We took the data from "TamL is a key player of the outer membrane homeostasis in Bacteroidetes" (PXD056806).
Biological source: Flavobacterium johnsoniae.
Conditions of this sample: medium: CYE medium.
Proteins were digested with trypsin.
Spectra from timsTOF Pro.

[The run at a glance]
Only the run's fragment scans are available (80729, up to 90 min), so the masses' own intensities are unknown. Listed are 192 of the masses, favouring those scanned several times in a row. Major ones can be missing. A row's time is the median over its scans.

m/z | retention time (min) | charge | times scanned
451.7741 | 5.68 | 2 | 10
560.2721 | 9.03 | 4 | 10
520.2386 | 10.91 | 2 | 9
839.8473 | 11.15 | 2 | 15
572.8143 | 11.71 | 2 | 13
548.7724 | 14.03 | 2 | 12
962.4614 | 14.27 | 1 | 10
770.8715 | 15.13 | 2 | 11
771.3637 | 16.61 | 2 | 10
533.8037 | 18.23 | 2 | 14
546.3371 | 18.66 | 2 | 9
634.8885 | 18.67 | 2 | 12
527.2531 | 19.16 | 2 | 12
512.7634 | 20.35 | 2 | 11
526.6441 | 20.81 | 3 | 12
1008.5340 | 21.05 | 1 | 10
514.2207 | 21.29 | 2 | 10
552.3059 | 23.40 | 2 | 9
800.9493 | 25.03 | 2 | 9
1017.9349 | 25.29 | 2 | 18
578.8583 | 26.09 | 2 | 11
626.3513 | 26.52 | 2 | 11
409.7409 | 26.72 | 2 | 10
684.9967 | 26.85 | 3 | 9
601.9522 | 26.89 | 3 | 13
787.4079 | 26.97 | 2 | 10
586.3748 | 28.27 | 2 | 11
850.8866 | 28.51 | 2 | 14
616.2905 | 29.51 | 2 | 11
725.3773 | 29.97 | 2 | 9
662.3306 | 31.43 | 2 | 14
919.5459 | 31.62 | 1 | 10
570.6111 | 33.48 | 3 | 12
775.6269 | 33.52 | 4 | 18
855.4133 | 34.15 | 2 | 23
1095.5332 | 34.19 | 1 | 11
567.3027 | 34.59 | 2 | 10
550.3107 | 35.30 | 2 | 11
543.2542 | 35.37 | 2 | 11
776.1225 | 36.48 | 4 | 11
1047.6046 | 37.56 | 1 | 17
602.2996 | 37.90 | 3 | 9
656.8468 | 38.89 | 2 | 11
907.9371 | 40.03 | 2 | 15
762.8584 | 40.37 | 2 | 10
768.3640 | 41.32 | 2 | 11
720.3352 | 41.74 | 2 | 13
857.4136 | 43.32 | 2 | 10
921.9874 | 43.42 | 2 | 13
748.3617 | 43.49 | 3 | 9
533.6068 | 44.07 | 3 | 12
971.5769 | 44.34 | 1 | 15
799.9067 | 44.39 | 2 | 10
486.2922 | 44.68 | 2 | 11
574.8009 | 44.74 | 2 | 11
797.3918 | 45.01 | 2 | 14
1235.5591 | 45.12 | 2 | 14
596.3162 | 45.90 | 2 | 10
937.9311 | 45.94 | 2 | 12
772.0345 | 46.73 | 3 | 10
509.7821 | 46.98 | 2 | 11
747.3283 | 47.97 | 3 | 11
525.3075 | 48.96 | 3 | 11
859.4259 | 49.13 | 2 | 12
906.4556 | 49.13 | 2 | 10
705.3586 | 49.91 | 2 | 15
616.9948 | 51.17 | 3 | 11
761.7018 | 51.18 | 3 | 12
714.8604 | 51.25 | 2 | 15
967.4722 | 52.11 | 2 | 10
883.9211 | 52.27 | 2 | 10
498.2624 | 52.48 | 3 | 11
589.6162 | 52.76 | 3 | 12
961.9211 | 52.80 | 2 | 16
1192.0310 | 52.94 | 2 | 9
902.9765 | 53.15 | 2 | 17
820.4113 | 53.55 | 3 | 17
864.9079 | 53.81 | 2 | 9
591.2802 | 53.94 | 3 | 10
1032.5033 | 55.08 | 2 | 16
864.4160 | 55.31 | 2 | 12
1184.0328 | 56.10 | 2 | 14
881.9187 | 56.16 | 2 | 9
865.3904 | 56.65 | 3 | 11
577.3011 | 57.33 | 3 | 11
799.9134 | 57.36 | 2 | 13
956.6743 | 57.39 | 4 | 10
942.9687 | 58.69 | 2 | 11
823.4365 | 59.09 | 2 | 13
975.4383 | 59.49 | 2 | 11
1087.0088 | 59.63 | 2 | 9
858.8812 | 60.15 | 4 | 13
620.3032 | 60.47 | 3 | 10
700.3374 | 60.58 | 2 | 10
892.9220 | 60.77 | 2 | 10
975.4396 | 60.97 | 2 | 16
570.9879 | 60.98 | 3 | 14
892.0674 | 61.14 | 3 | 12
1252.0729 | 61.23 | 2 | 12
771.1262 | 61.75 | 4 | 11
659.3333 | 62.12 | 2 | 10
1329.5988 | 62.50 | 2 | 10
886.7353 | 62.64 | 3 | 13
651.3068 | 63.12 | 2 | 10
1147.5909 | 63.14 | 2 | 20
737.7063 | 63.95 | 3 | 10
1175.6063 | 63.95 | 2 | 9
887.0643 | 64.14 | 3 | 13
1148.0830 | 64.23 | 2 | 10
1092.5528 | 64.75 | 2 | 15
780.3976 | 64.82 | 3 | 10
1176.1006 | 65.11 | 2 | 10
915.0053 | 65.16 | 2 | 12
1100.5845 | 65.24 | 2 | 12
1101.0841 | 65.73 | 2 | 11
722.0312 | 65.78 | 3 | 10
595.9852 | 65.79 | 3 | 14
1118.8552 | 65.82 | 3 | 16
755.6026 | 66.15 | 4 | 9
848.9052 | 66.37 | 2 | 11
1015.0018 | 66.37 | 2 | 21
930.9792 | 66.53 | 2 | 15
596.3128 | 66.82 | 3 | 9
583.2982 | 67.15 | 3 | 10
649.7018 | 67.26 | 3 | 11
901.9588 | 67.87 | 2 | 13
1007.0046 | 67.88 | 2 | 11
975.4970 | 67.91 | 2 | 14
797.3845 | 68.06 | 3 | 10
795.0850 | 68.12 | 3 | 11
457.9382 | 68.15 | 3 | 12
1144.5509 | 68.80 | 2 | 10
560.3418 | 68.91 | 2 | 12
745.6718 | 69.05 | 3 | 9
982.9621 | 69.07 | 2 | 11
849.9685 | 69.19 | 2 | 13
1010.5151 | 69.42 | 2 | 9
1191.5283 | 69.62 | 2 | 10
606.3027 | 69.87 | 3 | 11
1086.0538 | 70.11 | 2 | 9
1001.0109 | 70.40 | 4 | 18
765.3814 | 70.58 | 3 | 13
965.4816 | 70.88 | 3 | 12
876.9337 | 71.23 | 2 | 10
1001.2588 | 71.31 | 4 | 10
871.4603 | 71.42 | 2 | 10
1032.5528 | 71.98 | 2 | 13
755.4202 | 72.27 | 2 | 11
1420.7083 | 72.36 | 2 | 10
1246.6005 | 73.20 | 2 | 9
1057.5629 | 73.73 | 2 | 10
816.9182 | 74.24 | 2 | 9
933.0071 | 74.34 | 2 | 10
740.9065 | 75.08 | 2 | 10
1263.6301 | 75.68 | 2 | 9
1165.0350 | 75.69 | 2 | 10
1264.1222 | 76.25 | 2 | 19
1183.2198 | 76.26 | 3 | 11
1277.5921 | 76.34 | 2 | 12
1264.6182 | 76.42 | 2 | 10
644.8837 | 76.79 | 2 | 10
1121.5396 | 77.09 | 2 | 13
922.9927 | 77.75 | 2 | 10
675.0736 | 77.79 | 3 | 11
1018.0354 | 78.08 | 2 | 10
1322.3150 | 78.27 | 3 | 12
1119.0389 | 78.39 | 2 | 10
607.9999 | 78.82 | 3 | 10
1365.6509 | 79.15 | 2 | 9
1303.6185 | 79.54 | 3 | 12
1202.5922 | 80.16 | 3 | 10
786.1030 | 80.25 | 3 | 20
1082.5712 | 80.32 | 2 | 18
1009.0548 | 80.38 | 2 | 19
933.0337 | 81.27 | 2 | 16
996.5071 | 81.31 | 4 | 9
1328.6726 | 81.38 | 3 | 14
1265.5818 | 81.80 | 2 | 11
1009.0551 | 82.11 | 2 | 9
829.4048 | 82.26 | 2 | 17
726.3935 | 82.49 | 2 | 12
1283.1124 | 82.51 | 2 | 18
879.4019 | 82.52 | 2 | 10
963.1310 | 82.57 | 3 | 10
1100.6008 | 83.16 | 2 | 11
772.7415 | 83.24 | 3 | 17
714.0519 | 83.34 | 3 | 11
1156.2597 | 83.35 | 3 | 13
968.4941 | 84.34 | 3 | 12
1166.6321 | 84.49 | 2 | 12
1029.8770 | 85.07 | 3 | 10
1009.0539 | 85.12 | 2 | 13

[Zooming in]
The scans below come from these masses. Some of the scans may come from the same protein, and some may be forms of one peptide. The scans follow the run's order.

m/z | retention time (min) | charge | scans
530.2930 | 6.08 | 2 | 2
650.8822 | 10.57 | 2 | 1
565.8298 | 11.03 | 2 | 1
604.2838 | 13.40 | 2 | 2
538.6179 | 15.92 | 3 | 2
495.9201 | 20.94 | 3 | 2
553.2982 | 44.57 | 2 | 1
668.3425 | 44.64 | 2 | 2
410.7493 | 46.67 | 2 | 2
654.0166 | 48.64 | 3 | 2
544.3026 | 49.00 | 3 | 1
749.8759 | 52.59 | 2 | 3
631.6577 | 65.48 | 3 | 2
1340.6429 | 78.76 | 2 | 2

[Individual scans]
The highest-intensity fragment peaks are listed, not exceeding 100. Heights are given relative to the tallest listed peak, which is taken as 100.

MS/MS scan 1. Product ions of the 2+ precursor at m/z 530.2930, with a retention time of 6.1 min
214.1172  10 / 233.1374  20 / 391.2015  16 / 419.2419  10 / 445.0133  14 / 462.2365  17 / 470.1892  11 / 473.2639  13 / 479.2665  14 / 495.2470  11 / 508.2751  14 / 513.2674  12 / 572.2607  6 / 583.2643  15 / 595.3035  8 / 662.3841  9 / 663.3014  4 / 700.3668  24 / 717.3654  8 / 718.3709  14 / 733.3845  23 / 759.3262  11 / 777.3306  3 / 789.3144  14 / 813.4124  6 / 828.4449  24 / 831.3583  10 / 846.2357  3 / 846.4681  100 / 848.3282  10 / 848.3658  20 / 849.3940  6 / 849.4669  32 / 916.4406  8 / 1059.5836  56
Fragment ions:
b2: 214.1172
y8^2: 473.2639
y6: 733.3845
y7-H2O: 828.4449
y7: 846.4681
parent: 1059.5836
Peptide: NVLNENTKK
Certainty: 90%
Protein: GTP pyrophosphokinase (SAMN05444388_10639, A0A1M5PTW2)

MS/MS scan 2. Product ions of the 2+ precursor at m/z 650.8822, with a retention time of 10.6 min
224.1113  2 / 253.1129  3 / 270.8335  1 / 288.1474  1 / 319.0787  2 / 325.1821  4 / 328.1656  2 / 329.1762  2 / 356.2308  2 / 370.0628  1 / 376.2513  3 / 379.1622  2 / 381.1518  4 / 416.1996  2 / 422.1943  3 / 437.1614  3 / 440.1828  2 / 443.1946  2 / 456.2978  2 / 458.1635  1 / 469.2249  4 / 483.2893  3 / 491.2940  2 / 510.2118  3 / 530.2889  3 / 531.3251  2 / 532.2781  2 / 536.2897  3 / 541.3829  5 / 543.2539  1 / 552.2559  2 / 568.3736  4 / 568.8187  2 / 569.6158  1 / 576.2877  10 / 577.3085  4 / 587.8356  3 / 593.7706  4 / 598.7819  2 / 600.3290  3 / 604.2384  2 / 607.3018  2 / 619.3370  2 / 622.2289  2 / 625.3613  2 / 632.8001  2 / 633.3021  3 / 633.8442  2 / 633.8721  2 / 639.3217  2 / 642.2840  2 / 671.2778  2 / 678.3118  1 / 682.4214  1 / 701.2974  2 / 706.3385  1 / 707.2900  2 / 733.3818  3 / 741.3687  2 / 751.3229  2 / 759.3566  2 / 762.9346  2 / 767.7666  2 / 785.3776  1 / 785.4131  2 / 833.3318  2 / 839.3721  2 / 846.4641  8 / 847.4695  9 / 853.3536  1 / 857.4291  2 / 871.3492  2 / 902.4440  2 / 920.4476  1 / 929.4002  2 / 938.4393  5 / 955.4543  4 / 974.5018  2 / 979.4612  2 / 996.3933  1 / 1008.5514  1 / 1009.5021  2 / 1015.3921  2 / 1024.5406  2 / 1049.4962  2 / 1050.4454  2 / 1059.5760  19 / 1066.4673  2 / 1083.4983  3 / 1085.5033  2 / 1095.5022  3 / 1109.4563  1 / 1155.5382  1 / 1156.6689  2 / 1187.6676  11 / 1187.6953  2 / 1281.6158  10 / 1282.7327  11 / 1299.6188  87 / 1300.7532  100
Fragment ions:
b3: 356.2308
y3: 376.2513
y9^2: 530.2889
b5: 568.3736
b10-H2O^2: 568.8187
y5: 619.3370
b6: 682.4214
y6: 733.3818
y7: 846.4641
y7 M+1: 847.4695
b9-H2O: 1008.5514
y9: 1059.5760
y10: 1187.6676
parent: 1300.7532
Peptide: IKNVLNENTKK
Certainty: 90%
Protein: GTP pyrophosphokinase (SAMN05444388_10639, A0A1M5PTW2)

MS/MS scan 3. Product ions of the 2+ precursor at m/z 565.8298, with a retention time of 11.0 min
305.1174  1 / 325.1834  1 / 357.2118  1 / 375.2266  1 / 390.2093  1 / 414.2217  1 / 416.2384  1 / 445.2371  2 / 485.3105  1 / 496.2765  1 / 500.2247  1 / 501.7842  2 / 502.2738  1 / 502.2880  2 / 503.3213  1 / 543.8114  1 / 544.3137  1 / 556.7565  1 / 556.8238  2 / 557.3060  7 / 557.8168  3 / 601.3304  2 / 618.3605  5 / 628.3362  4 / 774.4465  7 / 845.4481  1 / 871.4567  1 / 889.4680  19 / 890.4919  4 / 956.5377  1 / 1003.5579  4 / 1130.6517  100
Fragment ions:
b3: 357.2118
y8^2: 445.2371
y4-H2O: 485.3105
b5-NH3: 496.2765
y9^2: 501.7842
y9^2 M+1: 502.2880
y4: 503.3213
parent-H2O^2: 556.8238
parent-NH3^2: 557.3060
y5-NH3: 601.3304
y5: 618.3605
b6: 628.3362
y7: 774.4465
y8-H2O: 871.4567
y8: 889.4680
b9: 956.5377
parent: 1130.6517
Peptide: KIDGVDKVTR
Certainty: 99%
Protein: GTP pyrophosphokinase (SAMN05444388_10639, A0A1M5PTW2)

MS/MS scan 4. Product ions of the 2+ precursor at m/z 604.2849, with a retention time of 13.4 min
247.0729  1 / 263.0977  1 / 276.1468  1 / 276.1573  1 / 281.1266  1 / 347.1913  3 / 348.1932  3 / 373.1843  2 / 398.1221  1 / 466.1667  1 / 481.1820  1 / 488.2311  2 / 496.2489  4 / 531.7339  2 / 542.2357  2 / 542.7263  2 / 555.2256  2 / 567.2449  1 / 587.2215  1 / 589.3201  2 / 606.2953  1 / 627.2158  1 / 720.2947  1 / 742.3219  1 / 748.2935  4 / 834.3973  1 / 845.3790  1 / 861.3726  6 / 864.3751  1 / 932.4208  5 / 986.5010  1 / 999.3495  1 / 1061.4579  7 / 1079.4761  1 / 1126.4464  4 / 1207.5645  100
Fragment ions:
y2: 276.1573
y3: 347.1913
b3: 373.1843
y8^2: 496.2489
y5: 589.3201
a6: 720.2947
b6: 748.2935
b7: 861.3726
b8: 932.4208
b9: 1061.4579
parent: 1207.5645
Peptide: SERMDEIAEK
Certainty: 99%
Protein: GTP pyrophosphokinase (SAMN05444388_10639, A0A1M5PTW2)

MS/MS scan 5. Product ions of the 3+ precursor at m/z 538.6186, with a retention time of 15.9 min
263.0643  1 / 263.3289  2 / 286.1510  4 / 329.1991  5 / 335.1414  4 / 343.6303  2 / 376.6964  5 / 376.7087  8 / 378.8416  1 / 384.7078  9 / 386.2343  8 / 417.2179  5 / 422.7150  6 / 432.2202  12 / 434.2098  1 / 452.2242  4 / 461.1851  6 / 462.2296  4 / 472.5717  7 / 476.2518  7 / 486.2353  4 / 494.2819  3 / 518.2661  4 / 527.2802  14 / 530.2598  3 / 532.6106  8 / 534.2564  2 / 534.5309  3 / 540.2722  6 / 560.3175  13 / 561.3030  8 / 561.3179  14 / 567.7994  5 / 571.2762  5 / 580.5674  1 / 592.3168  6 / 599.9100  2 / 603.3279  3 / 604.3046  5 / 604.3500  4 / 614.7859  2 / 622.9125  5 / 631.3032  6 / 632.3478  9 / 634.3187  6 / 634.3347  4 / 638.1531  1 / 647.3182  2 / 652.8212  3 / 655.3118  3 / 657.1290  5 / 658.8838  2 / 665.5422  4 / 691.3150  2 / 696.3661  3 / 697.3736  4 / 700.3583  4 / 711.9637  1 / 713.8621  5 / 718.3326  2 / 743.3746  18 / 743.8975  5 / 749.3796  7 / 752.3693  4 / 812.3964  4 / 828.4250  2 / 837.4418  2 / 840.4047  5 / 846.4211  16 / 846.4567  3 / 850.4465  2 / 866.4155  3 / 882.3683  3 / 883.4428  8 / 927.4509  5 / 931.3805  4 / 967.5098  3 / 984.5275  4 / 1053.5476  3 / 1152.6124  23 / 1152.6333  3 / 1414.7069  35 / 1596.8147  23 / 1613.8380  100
Fragment ions:
y2-NH3: 286.1510
b3-H2O: 329.1991
y6^2: 384.7078
y3: 432.2202
int(DAHK): 452.2242
b4: 462.2296
y9-H2O^2: 518.2661
y9^2: 527.2802
parent-H2O^3: 532.6106
y4: 560.3175
b5: 561.3030
y10-H2O^2: 567.7994
b6: 632.3478
y11^2: 634.3187
y5: 697.3736
y13^2: 743.3746
b8-H2O: 828.4250
b8: 846.4211
y7-NH3: 866.4155
y7: 883.4428
y9: 1053.5476
y10: 1152.6124
y12: 1414.7069
parent: 1613.8380
Peptide: KAFDVAVDAHKEQR
Certainty: 99%
Protein: GTP pyrophosphokinase (SAMN05444388_10639, A0A1M5PTW2)

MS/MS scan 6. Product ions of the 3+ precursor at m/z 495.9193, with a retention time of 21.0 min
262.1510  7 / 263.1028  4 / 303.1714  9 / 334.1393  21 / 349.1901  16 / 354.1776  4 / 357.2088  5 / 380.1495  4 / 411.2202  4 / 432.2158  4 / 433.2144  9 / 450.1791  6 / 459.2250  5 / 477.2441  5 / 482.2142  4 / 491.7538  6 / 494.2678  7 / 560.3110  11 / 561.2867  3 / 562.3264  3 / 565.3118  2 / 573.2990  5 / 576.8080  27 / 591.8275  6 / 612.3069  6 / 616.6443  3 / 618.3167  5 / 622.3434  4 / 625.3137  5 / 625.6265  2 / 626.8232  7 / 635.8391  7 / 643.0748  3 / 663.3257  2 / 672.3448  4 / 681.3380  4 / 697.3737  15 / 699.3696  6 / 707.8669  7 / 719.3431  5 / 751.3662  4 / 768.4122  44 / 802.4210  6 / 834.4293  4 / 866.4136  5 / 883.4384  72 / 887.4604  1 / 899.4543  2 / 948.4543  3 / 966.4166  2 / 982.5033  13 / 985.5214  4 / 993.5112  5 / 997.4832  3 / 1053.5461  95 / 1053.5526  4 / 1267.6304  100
Against scan 5, this peptide measures about 128.10 Da lighter. Recurring here: scan 5's y3, y4, y5, y7 and y9. Moved by the same mass: that scan's b4 to 334.1393 (b3 here), b5 to 433.2144 (b4 here).
Fragment ions:
int(FD): 263.1028
b3: 334.1393
y5^2: 349.1901
y3: 432.2158
b4: 433.2144
y8^2: 491.7538
y4: 560.3110
y10^2: 576.8080
y11-H2O^2: 625.3137
y5: 697.3737
y12^2: 707.8669
y6: 768.4122
y7-NH3: 866.4136
y7: 883.4384
y8: 982.5033
y9: 1053.5461
y11: 1267.6304
Peptide: AFDVAVDAHKEQR
Certainty: 99%
Protein: GTP pyrophosphokinase (SAMN05444388_10639, A0A1M5PTW2)

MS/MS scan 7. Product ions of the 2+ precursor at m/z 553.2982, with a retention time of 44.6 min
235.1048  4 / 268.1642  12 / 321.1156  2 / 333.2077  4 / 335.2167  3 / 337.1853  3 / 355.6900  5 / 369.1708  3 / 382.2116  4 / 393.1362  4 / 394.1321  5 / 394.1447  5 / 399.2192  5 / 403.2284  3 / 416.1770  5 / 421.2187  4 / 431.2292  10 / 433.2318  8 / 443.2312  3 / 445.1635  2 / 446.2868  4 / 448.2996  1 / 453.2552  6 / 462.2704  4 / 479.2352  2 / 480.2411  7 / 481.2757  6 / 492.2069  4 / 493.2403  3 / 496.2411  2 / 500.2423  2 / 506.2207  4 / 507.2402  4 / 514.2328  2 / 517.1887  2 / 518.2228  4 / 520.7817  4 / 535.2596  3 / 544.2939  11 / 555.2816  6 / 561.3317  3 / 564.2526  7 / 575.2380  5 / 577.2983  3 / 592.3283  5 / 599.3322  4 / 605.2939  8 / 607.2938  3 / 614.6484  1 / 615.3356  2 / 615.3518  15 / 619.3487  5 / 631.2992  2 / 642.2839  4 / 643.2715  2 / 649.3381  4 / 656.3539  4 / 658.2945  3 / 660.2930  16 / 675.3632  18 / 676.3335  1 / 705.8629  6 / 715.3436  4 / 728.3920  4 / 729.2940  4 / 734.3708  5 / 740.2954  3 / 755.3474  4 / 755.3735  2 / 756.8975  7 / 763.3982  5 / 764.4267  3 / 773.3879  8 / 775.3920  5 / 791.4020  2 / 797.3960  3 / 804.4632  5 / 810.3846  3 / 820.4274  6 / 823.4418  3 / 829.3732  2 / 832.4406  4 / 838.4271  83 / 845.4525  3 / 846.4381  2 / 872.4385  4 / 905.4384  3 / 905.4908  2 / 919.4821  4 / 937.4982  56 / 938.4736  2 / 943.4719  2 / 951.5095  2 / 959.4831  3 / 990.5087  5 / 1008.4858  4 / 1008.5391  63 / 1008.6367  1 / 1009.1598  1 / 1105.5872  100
Fragment ions:
b3: 268.1642
y3: 333.2077
int(YND): 393.1362
b4: 431.2292
int(VYND): 492.2069
int(YNDI): 506.2207
parent-H2O^2: 544.2939
y5: 561.3317
b6-H2O: 642.2839
b6-NH3: 643.2715
b6: 660.2930
y6: 675.3632
b7-H2O: 755.3735
b7: 773.3879
y7-H2O: 820.4274
y7: 838.4271
b8: 872.4385
y8-H2O: 919.4821
y8: 937.4982
b9: 959.4831
y9-H2O: 990.5087
y9: 1008.5391
parent: 1105.5872
Peptide: PAVYNDIVSK
Certainty: 99%
Protein: GTP pyrophosphokinase (SAMN05444388_10639, A0A1M5PTW2)

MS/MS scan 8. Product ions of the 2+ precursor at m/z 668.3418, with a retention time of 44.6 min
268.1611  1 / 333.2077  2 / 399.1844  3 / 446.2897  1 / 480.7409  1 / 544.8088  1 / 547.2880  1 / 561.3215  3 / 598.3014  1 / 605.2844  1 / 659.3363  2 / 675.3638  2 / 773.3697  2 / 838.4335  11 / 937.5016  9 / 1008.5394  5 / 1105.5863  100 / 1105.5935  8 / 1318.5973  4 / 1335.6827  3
Compared with scan 7, the neutral mass is about 230.09 Da heavier. The peaks in common include scan 7's y3, y5, y6, y7, y8 and y9.
Fragment ions:
y3: 333.2077
b4: 399.1844
y4: 446.2897
y5: 561.3215
parent-H2O^2: 659.3363
y6: 675.3638
y7: 838.4335
y8: 937.5016
y9: 1008.5394
y10: 1105.5863
Peptide: TEPAVYNDIVSK
Certainty: 99%
Protein: GTP pyrophosphokinase (SAMN05444388_10639, A0A1M5PTW2)

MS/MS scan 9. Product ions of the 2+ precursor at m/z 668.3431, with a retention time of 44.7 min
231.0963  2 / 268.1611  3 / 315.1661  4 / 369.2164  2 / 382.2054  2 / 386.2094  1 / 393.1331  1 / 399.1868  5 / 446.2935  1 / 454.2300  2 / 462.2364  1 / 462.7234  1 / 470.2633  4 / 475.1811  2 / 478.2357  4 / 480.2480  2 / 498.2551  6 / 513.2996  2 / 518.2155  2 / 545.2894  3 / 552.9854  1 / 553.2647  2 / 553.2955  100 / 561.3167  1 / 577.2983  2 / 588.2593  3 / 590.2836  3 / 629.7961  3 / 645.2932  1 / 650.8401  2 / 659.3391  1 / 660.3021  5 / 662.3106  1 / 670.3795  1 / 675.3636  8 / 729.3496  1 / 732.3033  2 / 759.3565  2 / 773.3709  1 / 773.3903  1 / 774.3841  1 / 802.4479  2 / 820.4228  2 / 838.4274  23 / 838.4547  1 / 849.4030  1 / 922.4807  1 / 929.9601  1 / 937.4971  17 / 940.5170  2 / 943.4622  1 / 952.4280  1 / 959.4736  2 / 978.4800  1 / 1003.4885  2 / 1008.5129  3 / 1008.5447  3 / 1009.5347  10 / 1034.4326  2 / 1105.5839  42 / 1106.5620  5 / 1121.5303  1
Same precursor as scan 8 and at about the same time. Shared peaks include scan 8's b4, y4, y5, y6, y7, y8, y9 and y10.
Fragment ions:
b2: 231.0963
b4: 399.1868
y4: 446.2935
b5-H2O: 480.2480
b5: 498.2551
y10^2: 553.2955
y5: 561.3167
parent-H2O^2: 659.3391
y6: 675.3636
y7-H2O: 820.4228
y7: 838.4274
y8: 937.4971
y9: 1008.5447
y10: 1105.5839
Peptide: TEPAVYNDIVSK
Certainty: 99%
Protein: GTP pyrophosphokinase (SAMN05444388_10639, A0A1M5PTW2)

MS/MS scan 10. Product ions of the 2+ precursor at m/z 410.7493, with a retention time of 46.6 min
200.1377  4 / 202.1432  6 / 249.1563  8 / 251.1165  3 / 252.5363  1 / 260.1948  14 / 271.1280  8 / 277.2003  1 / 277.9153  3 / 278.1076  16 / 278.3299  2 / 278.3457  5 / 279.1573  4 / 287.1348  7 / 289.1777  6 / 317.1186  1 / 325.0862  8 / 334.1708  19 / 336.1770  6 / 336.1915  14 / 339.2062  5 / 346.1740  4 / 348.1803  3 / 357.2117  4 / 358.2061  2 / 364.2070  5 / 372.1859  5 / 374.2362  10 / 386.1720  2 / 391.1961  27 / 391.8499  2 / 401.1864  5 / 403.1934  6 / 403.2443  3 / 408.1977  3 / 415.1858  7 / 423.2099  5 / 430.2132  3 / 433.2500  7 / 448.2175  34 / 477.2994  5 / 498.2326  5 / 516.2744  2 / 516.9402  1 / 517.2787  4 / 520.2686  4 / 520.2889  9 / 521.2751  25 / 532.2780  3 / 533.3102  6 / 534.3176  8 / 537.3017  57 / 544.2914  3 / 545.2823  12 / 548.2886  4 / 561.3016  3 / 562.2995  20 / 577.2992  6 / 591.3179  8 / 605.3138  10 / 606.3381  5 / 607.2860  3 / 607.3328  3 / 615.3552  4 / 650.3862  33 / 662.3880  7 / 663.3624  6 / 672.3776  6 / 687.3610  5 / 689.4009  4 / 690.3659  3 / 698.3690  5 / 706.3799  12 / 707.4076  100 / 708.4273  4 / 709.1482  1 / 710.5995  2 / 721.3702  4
Fragment ions:
y2: 260.1948
y3-NH3: 357.2117
y3: 374.2362
int(LYN): 391.1961
int(GLYN): 448.2175
a5: 533.3102
y4: 537.3017
b5: 561.3016
y5: 650.3862
y6: 707.4076
Peptide: LGLYNIK
Certainty: 95%
Protein: GTP pyrophosphokinase (SAMN05444388_10639, A0A1M5PTW2)

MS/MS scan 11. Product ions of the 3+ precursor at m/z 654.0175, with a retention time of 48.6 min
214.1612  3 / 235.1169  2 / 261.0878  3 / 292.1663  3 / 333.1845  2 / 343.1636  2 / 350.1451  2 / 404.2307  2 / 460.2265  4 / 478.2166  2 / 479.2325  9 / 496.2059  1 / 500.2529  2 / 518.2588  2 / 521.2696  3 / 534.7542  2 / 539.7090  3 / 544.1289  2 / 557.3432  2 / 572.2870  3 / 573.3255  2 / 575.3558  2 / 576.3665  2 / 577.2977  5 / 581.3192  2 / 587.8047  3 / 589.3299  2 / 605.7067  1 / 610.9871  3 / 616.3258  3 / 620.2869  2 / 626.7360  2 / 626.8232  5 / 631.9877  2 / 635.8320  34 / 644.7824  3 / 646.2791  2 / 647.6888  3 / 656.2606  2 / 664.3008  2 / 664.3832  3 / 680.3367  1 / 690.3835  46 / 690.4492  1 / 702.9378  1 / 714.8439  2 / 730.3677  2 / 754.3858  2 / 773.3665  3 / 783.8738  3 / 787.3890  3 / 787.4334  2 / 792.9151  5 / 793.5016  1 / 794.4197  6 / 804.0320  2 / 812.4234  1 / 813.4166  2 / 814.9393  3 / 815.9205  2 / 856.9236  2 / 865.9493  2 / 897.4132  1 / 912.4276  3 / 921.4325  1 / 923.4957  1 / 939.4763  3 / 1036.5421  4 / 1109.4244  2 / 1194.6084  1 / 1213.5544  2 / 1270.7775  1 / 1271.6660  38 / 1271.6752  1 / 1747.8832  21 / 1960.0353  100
Fragment ions:
int(DPH): 350.1451
y3: 404.2307
b5-H2O: 557.3432
b5: 575.3558
y15^3: 616.3258
y10-H2O^2: 626.8232
y10^2: 635.8320
y5: 664.3832
b6: 690.3835
b7: 787.4334
y13^2: 792.9151
y8: 1036.5421
y14: 1747.8832
parent: 1960.0353
Peptide: IVYKADPHDEKFIAWK
Certainty: 99%
Protein: GTP pyrophosphokinase (SAMN05444388_10639, A0A1M5PTW2)

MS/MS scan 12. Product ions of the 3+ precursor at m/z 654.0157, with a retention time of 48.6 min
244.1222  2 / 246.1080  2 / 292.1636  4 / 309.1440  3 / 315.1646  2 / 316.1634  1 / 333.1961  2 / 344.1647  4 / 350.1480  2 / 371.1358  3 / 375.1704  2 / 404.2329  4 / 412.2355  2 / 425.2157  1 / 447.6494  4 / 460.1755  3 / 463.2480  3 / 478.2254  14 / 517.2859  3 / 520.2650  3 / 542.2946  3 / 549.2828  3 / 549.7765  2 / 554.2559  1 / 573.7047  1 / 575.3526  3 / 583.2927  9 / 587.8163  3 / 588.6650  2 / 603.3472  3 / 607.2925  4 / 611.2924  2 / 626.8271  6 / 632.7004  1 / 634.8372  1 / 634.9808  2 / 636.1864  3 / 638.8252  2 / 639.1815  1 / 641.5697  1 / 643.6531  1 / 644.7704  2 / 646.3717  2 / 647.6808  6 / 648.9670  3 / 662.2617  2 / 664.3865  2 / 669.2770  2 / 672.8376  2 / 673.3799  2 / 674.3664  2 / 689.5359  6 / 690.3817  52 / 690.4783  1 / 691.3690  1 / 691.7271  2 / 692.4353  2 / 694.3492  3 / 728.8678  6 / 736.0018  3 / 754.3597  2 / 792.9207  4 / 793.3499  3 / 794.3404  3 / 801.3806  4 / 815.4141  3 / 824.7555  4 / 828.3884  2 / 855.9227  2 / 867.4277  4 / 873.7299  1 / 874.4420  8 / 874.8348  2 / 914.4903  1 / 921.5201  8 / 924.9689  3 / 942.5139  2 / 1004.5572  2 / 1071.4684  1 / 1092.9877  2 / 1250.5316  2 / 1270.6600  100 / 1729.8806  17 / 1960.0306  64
Same precursor as scan 11 and at about the same time. Shared peaks include that scan's b5, b6, y3, y5 and y13^2.
Fragment ions:
int(YK): 292.1636
int(KAD): 315.1646
y2-NH3: 316.1634
y2: 333.1961
int(DPH): 350.1480
y3: 404.2329
b9^2: 520.2650
b5: 575.3526
y10-H2O^2: 626.8271
y5: 664.3865
b6: 690.3817
y12^2: 728.8678
y13^2: 792.9207
y14^2: 874.4420
y7: 921.5201
y10: 1270.6600
y14-H2O: 1729.8806
parent: 1960.0306
Peptide: IVYKADPHDEKFIAWK
Certainty: 99%
Protein: GTP pyrophosphokinase (SAMN05444388_10639, A0A1M5PTW2)

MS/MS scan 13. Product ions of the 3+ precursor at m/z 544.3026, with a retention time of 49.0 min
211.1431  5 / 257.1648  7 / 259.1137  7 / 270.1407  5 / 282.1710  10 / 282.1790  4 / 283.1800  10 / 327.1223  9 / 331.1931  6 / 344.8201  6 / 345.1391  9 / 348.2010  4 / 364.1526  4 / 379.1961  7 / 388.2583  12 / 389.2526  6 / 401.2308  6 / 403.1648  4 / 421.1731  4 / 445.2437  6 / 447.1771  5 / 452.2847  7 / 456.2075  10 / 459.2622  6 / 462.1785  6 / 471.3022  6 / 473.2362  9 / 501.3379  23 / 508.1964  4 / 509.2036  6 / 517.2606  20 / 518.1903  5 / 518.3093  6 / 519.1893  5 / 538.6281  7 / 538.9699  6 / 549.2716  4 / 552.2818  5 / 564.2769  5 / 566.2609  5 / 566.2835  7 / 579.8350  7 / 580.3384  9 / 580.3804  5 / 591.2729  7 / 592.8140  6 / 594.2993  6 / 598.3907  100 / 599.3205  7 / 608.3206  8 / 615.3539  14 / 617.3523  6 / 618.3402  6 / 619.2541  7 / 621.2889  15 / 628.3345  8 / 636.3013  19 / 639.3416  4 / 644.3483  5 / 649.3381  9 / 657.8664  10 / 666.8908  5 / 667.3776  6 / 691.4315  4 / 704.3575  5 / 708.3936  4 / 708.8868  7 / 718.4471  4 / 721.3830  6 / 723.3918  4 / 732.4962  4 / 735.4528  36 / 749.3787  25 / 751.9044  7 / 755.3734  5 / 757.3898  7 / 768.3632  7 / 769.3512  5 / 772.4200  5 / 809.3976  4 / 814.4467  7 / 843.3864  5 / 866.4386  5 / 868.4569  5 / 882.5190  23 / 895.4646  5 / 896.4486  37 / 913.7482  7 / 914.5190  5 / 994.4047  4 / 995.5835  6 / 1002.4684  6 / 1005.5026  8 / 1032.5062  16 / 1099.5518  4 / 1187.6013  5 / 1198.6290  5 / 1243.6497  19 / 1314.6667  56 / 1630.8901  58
Fragment ions:
int(PI): 211.1431
int(PIA): 282.1790
int(SGEA): 345.1391
int(HPI): 348.2010
int(EAY): 364.1526
y4: 388.2583
int(GEAY): 421.1731
a5: 445.2437
int(PIAVA): 452.2847
b5-NH3: 456.2075
b5: 473.2362
y5: 501.3379
b9^2: 517.2606
parent-NH3^3: 538.6281
y10^2: 579.8350
y10^2 M+1: 580.3384
y6: 598.3907
y11^2: 615.3539
b6: 636.3013
b12-NH3^2: 649.3381
y13^2: 708.3936
a7: 721.3830
y7: 735.4528
b7: 749.3787
y14^2: 751.9044
a8: 868.4569
y8: 882.5190
b8: 896.4486
b11: 1243.6497
b12: 1314.6667
parent: 1630.8901
Peptide: KSGEAYIFHPIAVAK
Certainty: 99%
Protein: GTP pyrophosphokinase (SAMN05444388_10639, A0A1M5PTW2)

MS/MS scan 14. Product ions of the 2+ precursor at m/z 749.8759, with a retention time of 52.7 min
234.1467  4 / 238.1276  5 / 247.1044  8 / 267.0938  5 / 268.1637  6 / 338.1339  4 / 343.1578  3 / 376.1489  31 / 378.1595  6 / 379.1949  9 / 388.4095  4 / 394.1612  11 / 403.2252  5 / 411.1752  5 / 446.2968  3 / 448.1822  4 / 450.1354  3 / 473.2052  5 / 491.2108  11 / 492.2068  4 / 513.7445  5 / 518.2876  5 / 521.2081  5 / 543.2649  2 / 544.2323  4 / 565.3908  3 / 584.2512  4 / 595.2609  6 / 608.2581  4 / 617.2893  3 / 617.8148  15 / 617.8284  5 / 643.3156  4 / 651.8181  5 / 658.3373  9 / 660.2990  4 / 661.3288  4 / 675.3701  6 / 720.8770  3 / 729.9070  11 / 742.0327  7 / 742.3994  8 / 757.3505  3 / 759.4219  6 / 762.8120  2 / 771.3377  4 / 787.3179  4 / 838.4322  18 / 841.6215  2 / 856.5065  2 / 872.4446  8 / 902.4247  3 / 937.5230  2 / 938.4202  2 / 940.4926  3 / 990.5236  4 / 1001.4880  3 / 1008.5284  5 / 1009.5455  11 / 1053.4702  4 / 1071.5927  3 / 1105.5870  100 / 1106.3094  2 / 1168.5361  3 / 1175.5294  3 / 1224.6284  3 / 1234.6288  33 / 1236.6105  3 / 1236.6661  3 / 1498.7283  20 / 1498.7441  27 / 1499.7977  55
Compared with scan 9, the neutral mass is about 163.07 Da heavier. The peaks in common include that scan's y4, y6, y7, y9 and y10. Moved by the same mass: that scan's b2 to 394.1612 (b3 here), b5 to 661.3288 (b6 here).
Fragment ions:
y2: 234.1467
b2-H2O: 247.1044
int(PAV): 268.1637
b3-H2O: 376.1489
b3: 394.1612
y4: 446.2968
b4-H2O: 473.2052
b4: 491.2108
int(VYND): 492.2068
b5-H2O: 544.2323
y11^2: 617.8148
b6-H2O: 643.3156
y6-NH3: 658.3373
int(PAVYND): 660.2990
b6: 661.3288
y6: 675.3701
y7: 838.4322
b8: 938.4202
y9-H2O: 990.5236
y9: 1008.5284
b9: 1053.4702
y10: 1105.5870
y11: 1234.6288
parent: 1498.7441
Peptide: YTEPAVYNDIVSK
Certainty: 99%
Protein: GTP pyrophosphokinase (SAMN05444388_10639, A0A1M5PTW2)

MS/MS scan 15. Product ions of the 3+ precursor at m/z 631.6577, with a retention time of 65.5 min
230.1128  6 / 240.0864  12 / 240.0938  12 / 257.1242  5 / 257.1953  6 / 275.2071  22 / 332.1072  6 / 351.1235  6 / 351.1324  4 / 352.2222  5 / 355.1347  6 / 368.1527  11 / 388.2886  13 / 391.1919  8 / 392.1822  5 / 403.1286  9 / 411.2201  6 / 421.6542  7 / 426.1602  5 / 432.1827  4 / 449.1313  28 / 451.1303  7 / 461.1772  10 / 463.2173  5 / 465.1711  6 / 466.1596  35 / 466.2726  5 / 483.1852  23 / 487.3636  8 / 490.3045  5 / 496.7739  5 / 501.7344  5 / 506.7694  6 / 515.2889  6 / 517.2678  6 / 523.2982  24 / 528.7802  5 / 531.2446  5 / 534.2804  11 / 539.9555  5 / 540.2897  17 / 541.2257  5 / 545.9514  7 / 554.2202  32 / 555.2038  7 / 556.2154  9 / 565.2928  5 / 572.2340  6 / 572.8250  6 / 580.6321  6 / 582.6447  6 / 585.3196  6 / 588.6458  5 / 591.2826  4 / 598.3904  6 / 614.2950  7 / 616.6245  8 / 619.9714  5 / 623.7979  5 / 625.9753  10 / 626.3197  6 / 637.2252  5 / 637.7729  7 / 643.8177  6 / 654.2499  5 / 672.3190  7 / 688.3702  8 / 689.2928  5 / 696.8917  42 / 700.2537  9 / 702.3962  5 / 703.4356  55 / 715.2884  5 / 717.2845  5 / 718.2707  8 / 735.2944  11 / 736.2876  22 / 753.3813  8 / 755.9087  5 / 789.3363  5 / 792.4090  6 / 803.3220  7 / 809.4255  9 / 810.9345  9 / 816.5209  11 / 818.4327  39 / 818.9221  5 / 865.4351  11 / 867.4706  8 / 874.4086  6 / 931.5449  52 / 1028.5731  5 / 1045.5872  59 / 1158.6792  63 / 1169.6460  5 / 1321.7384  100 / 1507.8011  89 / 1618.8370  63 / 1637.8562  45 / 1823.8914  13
Fragment ions:
a2: 230.1128
int(QQ): 257.1242
y2-H2O: 257.1953
y2: 275.2071
y6^2: 352.2222
b3-H2O: 368.1527
y3: 388.2886
int(DAYI): 463.2173
y8^2: 466.2726
b4-H2O: 483.1852
y4: 487.3636
y9^2: 523.2982
b5-H2O: 554.2202
b5-NH3: 555.2038
b5: 572.2340
y15^3: 588.6458
y5-H2O: 598.3904
parent-NH3^3: 625.9753
y12-NH3^2: 688.3702
y12^2: 696.8917
y6: 703.4356
b6-H2O: 717.2845
b6-NH3: 718.2707
b6: 735.2944
y14-H2O^2: 809.4255
y7: 816.5209
y14^2: 818.4327
y8: 931.5449
y9-NH3: 1028.5731
y9: 1045.5872
y10: 1158.6792
y11: 1321.7384
y13: 1507.8011
y14-NH3: 1618.8370
Peptide: EQQDAYINDISEVIKK
Certainty: 99%
Protein: GTP pyrophosphokinase (SAMN05444388_10639, A0A1M5PTW2)

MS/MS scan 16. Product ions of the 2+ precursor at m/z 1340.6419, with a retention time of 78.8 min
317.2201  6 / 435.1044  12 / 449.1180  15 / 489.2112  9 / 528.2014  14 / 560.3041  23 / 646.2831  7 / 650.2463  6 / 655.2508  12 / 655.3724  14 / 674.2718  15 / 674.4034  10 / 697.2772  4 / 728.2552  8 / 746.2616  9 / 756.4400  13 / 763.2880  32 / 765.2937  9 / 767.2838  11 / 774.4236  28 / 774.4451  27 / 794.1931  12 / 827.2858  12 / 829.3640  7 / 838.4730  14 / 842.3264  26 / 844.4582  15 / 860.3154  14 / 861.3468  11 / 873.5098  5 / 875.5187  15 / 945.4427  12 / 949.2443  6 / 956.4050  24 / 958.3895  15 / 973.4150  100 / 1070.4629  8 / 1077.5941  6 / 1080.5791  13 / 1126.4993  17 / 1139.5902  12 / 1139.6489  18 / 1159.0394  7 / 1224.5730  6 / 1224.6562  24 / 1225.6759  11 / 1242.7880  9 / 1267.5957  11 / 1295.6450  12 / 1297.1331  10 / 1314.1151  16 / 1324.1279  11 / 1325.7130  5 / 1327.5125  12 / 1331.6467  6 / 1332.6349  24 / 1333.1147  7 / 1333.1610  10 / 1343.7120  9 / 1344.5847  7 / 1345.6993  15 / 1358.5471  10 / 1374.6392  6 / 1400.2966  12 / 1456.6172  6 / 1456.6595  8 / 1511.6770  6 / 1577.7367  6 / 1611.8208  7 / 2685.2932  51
Fragment ions:
y3: 317.2201
b4: 489.2112
y5: 560.3041
y6-H2O: 655.3724
b6-NH3: 746.2616
y7-H2O: 756.4400
b6: 763.2880
y7: 774.4451
b7-H2O: 842.3264
y8: 873.5098
b8-NH3: 956.4050
b8: 973.4150
b9: 1070.4629
y10: 1077.5941
y11: 1224.6562
parent-H2O^2: 1331.6467
b13: 1456.6172
Peptide: LSQC[Carbamidomethyl]C[Carbamidomethyl]NPIPGDDVFGFVTINEGIK
Certainty: 90%
Protein: GTP pyrophosphokinase (SAMN05444388_10639, A0A1M5PTW2)

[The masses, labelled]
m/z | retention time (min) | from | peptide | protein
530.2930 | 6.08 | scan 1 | NVLNENTKK | GTP pyrophosphokinase (A0A1M5PTW2)
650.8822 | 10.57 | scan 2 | IKNVLNENTKK | GTP pyrophosphokinase (A0A1M5PTW2)
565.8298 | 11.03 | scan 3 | KIDGVDKVTR | GTP pyrophosphokinase (A0A1M5PTW2)
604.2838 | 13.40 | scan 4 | SERMDEIAEK | GTP pyrophosphokinase (A0A1M5PTW2)
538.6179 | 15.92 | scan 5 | KAFDVAVDAHKEQR | GTP pyrophosphokinase (A0A1M5PTW2)
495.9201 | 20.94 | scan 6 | AFDVAVDAHKEQR | GTP pyrophosphokinase (A0A1M5PTW2)
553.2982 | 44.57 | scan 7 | PAVYNDIVSK | GTP pyrophosphokinase (A0A1M5PTW2)
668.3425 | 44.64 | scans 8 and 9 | TEPAVYNDIVSK | GTP pyrophosphokinase (A0A1M5PTW2)
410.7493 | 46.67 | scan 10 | LGLYNIK | GTP pyrophosphokinase (A0A1M5PTW2)
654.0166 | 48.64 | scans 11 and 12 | IVYKADPHDEKFIAWK | GTP pyrophosphokinase (A0A1M5PTW2)
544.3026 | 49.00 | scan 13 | KSGEAYIFHPIAVAK | GTP pyrophosphokinase (A0A1M5PTW2)
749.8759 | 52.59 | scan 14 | YTEPAVYNDIVSK | GTP pyrophosphokinase (A0A1M5PTW2)
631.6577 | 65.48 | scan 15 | EQQDAYINDISEVIKK | GTP pyrophosphokinase (A0A1M5PTW2)
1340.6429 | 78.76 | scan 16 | LSQC[Carbamidomethyl]C[Carbamidomethyl]NPIPGDDVFGFVTINEGIK | GTP pyrophosphokinase (A0A1M5PTW2)

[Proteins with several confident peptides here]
- Scans 1, 2, 3, 4, 5, 6, 7, 8, 9, 10, 11, 12, 13, 14, 15 and 16: 14 peptides of GTP pyrophosphokinase (SAMN05444388_10639, A0A1M5PTW2). These scans cover residues 38-51, 53-67, 187-193, 203-215, 221-236, 279-294, 343-352, 486-496, 606-629 and 727-736 of its 740 residues.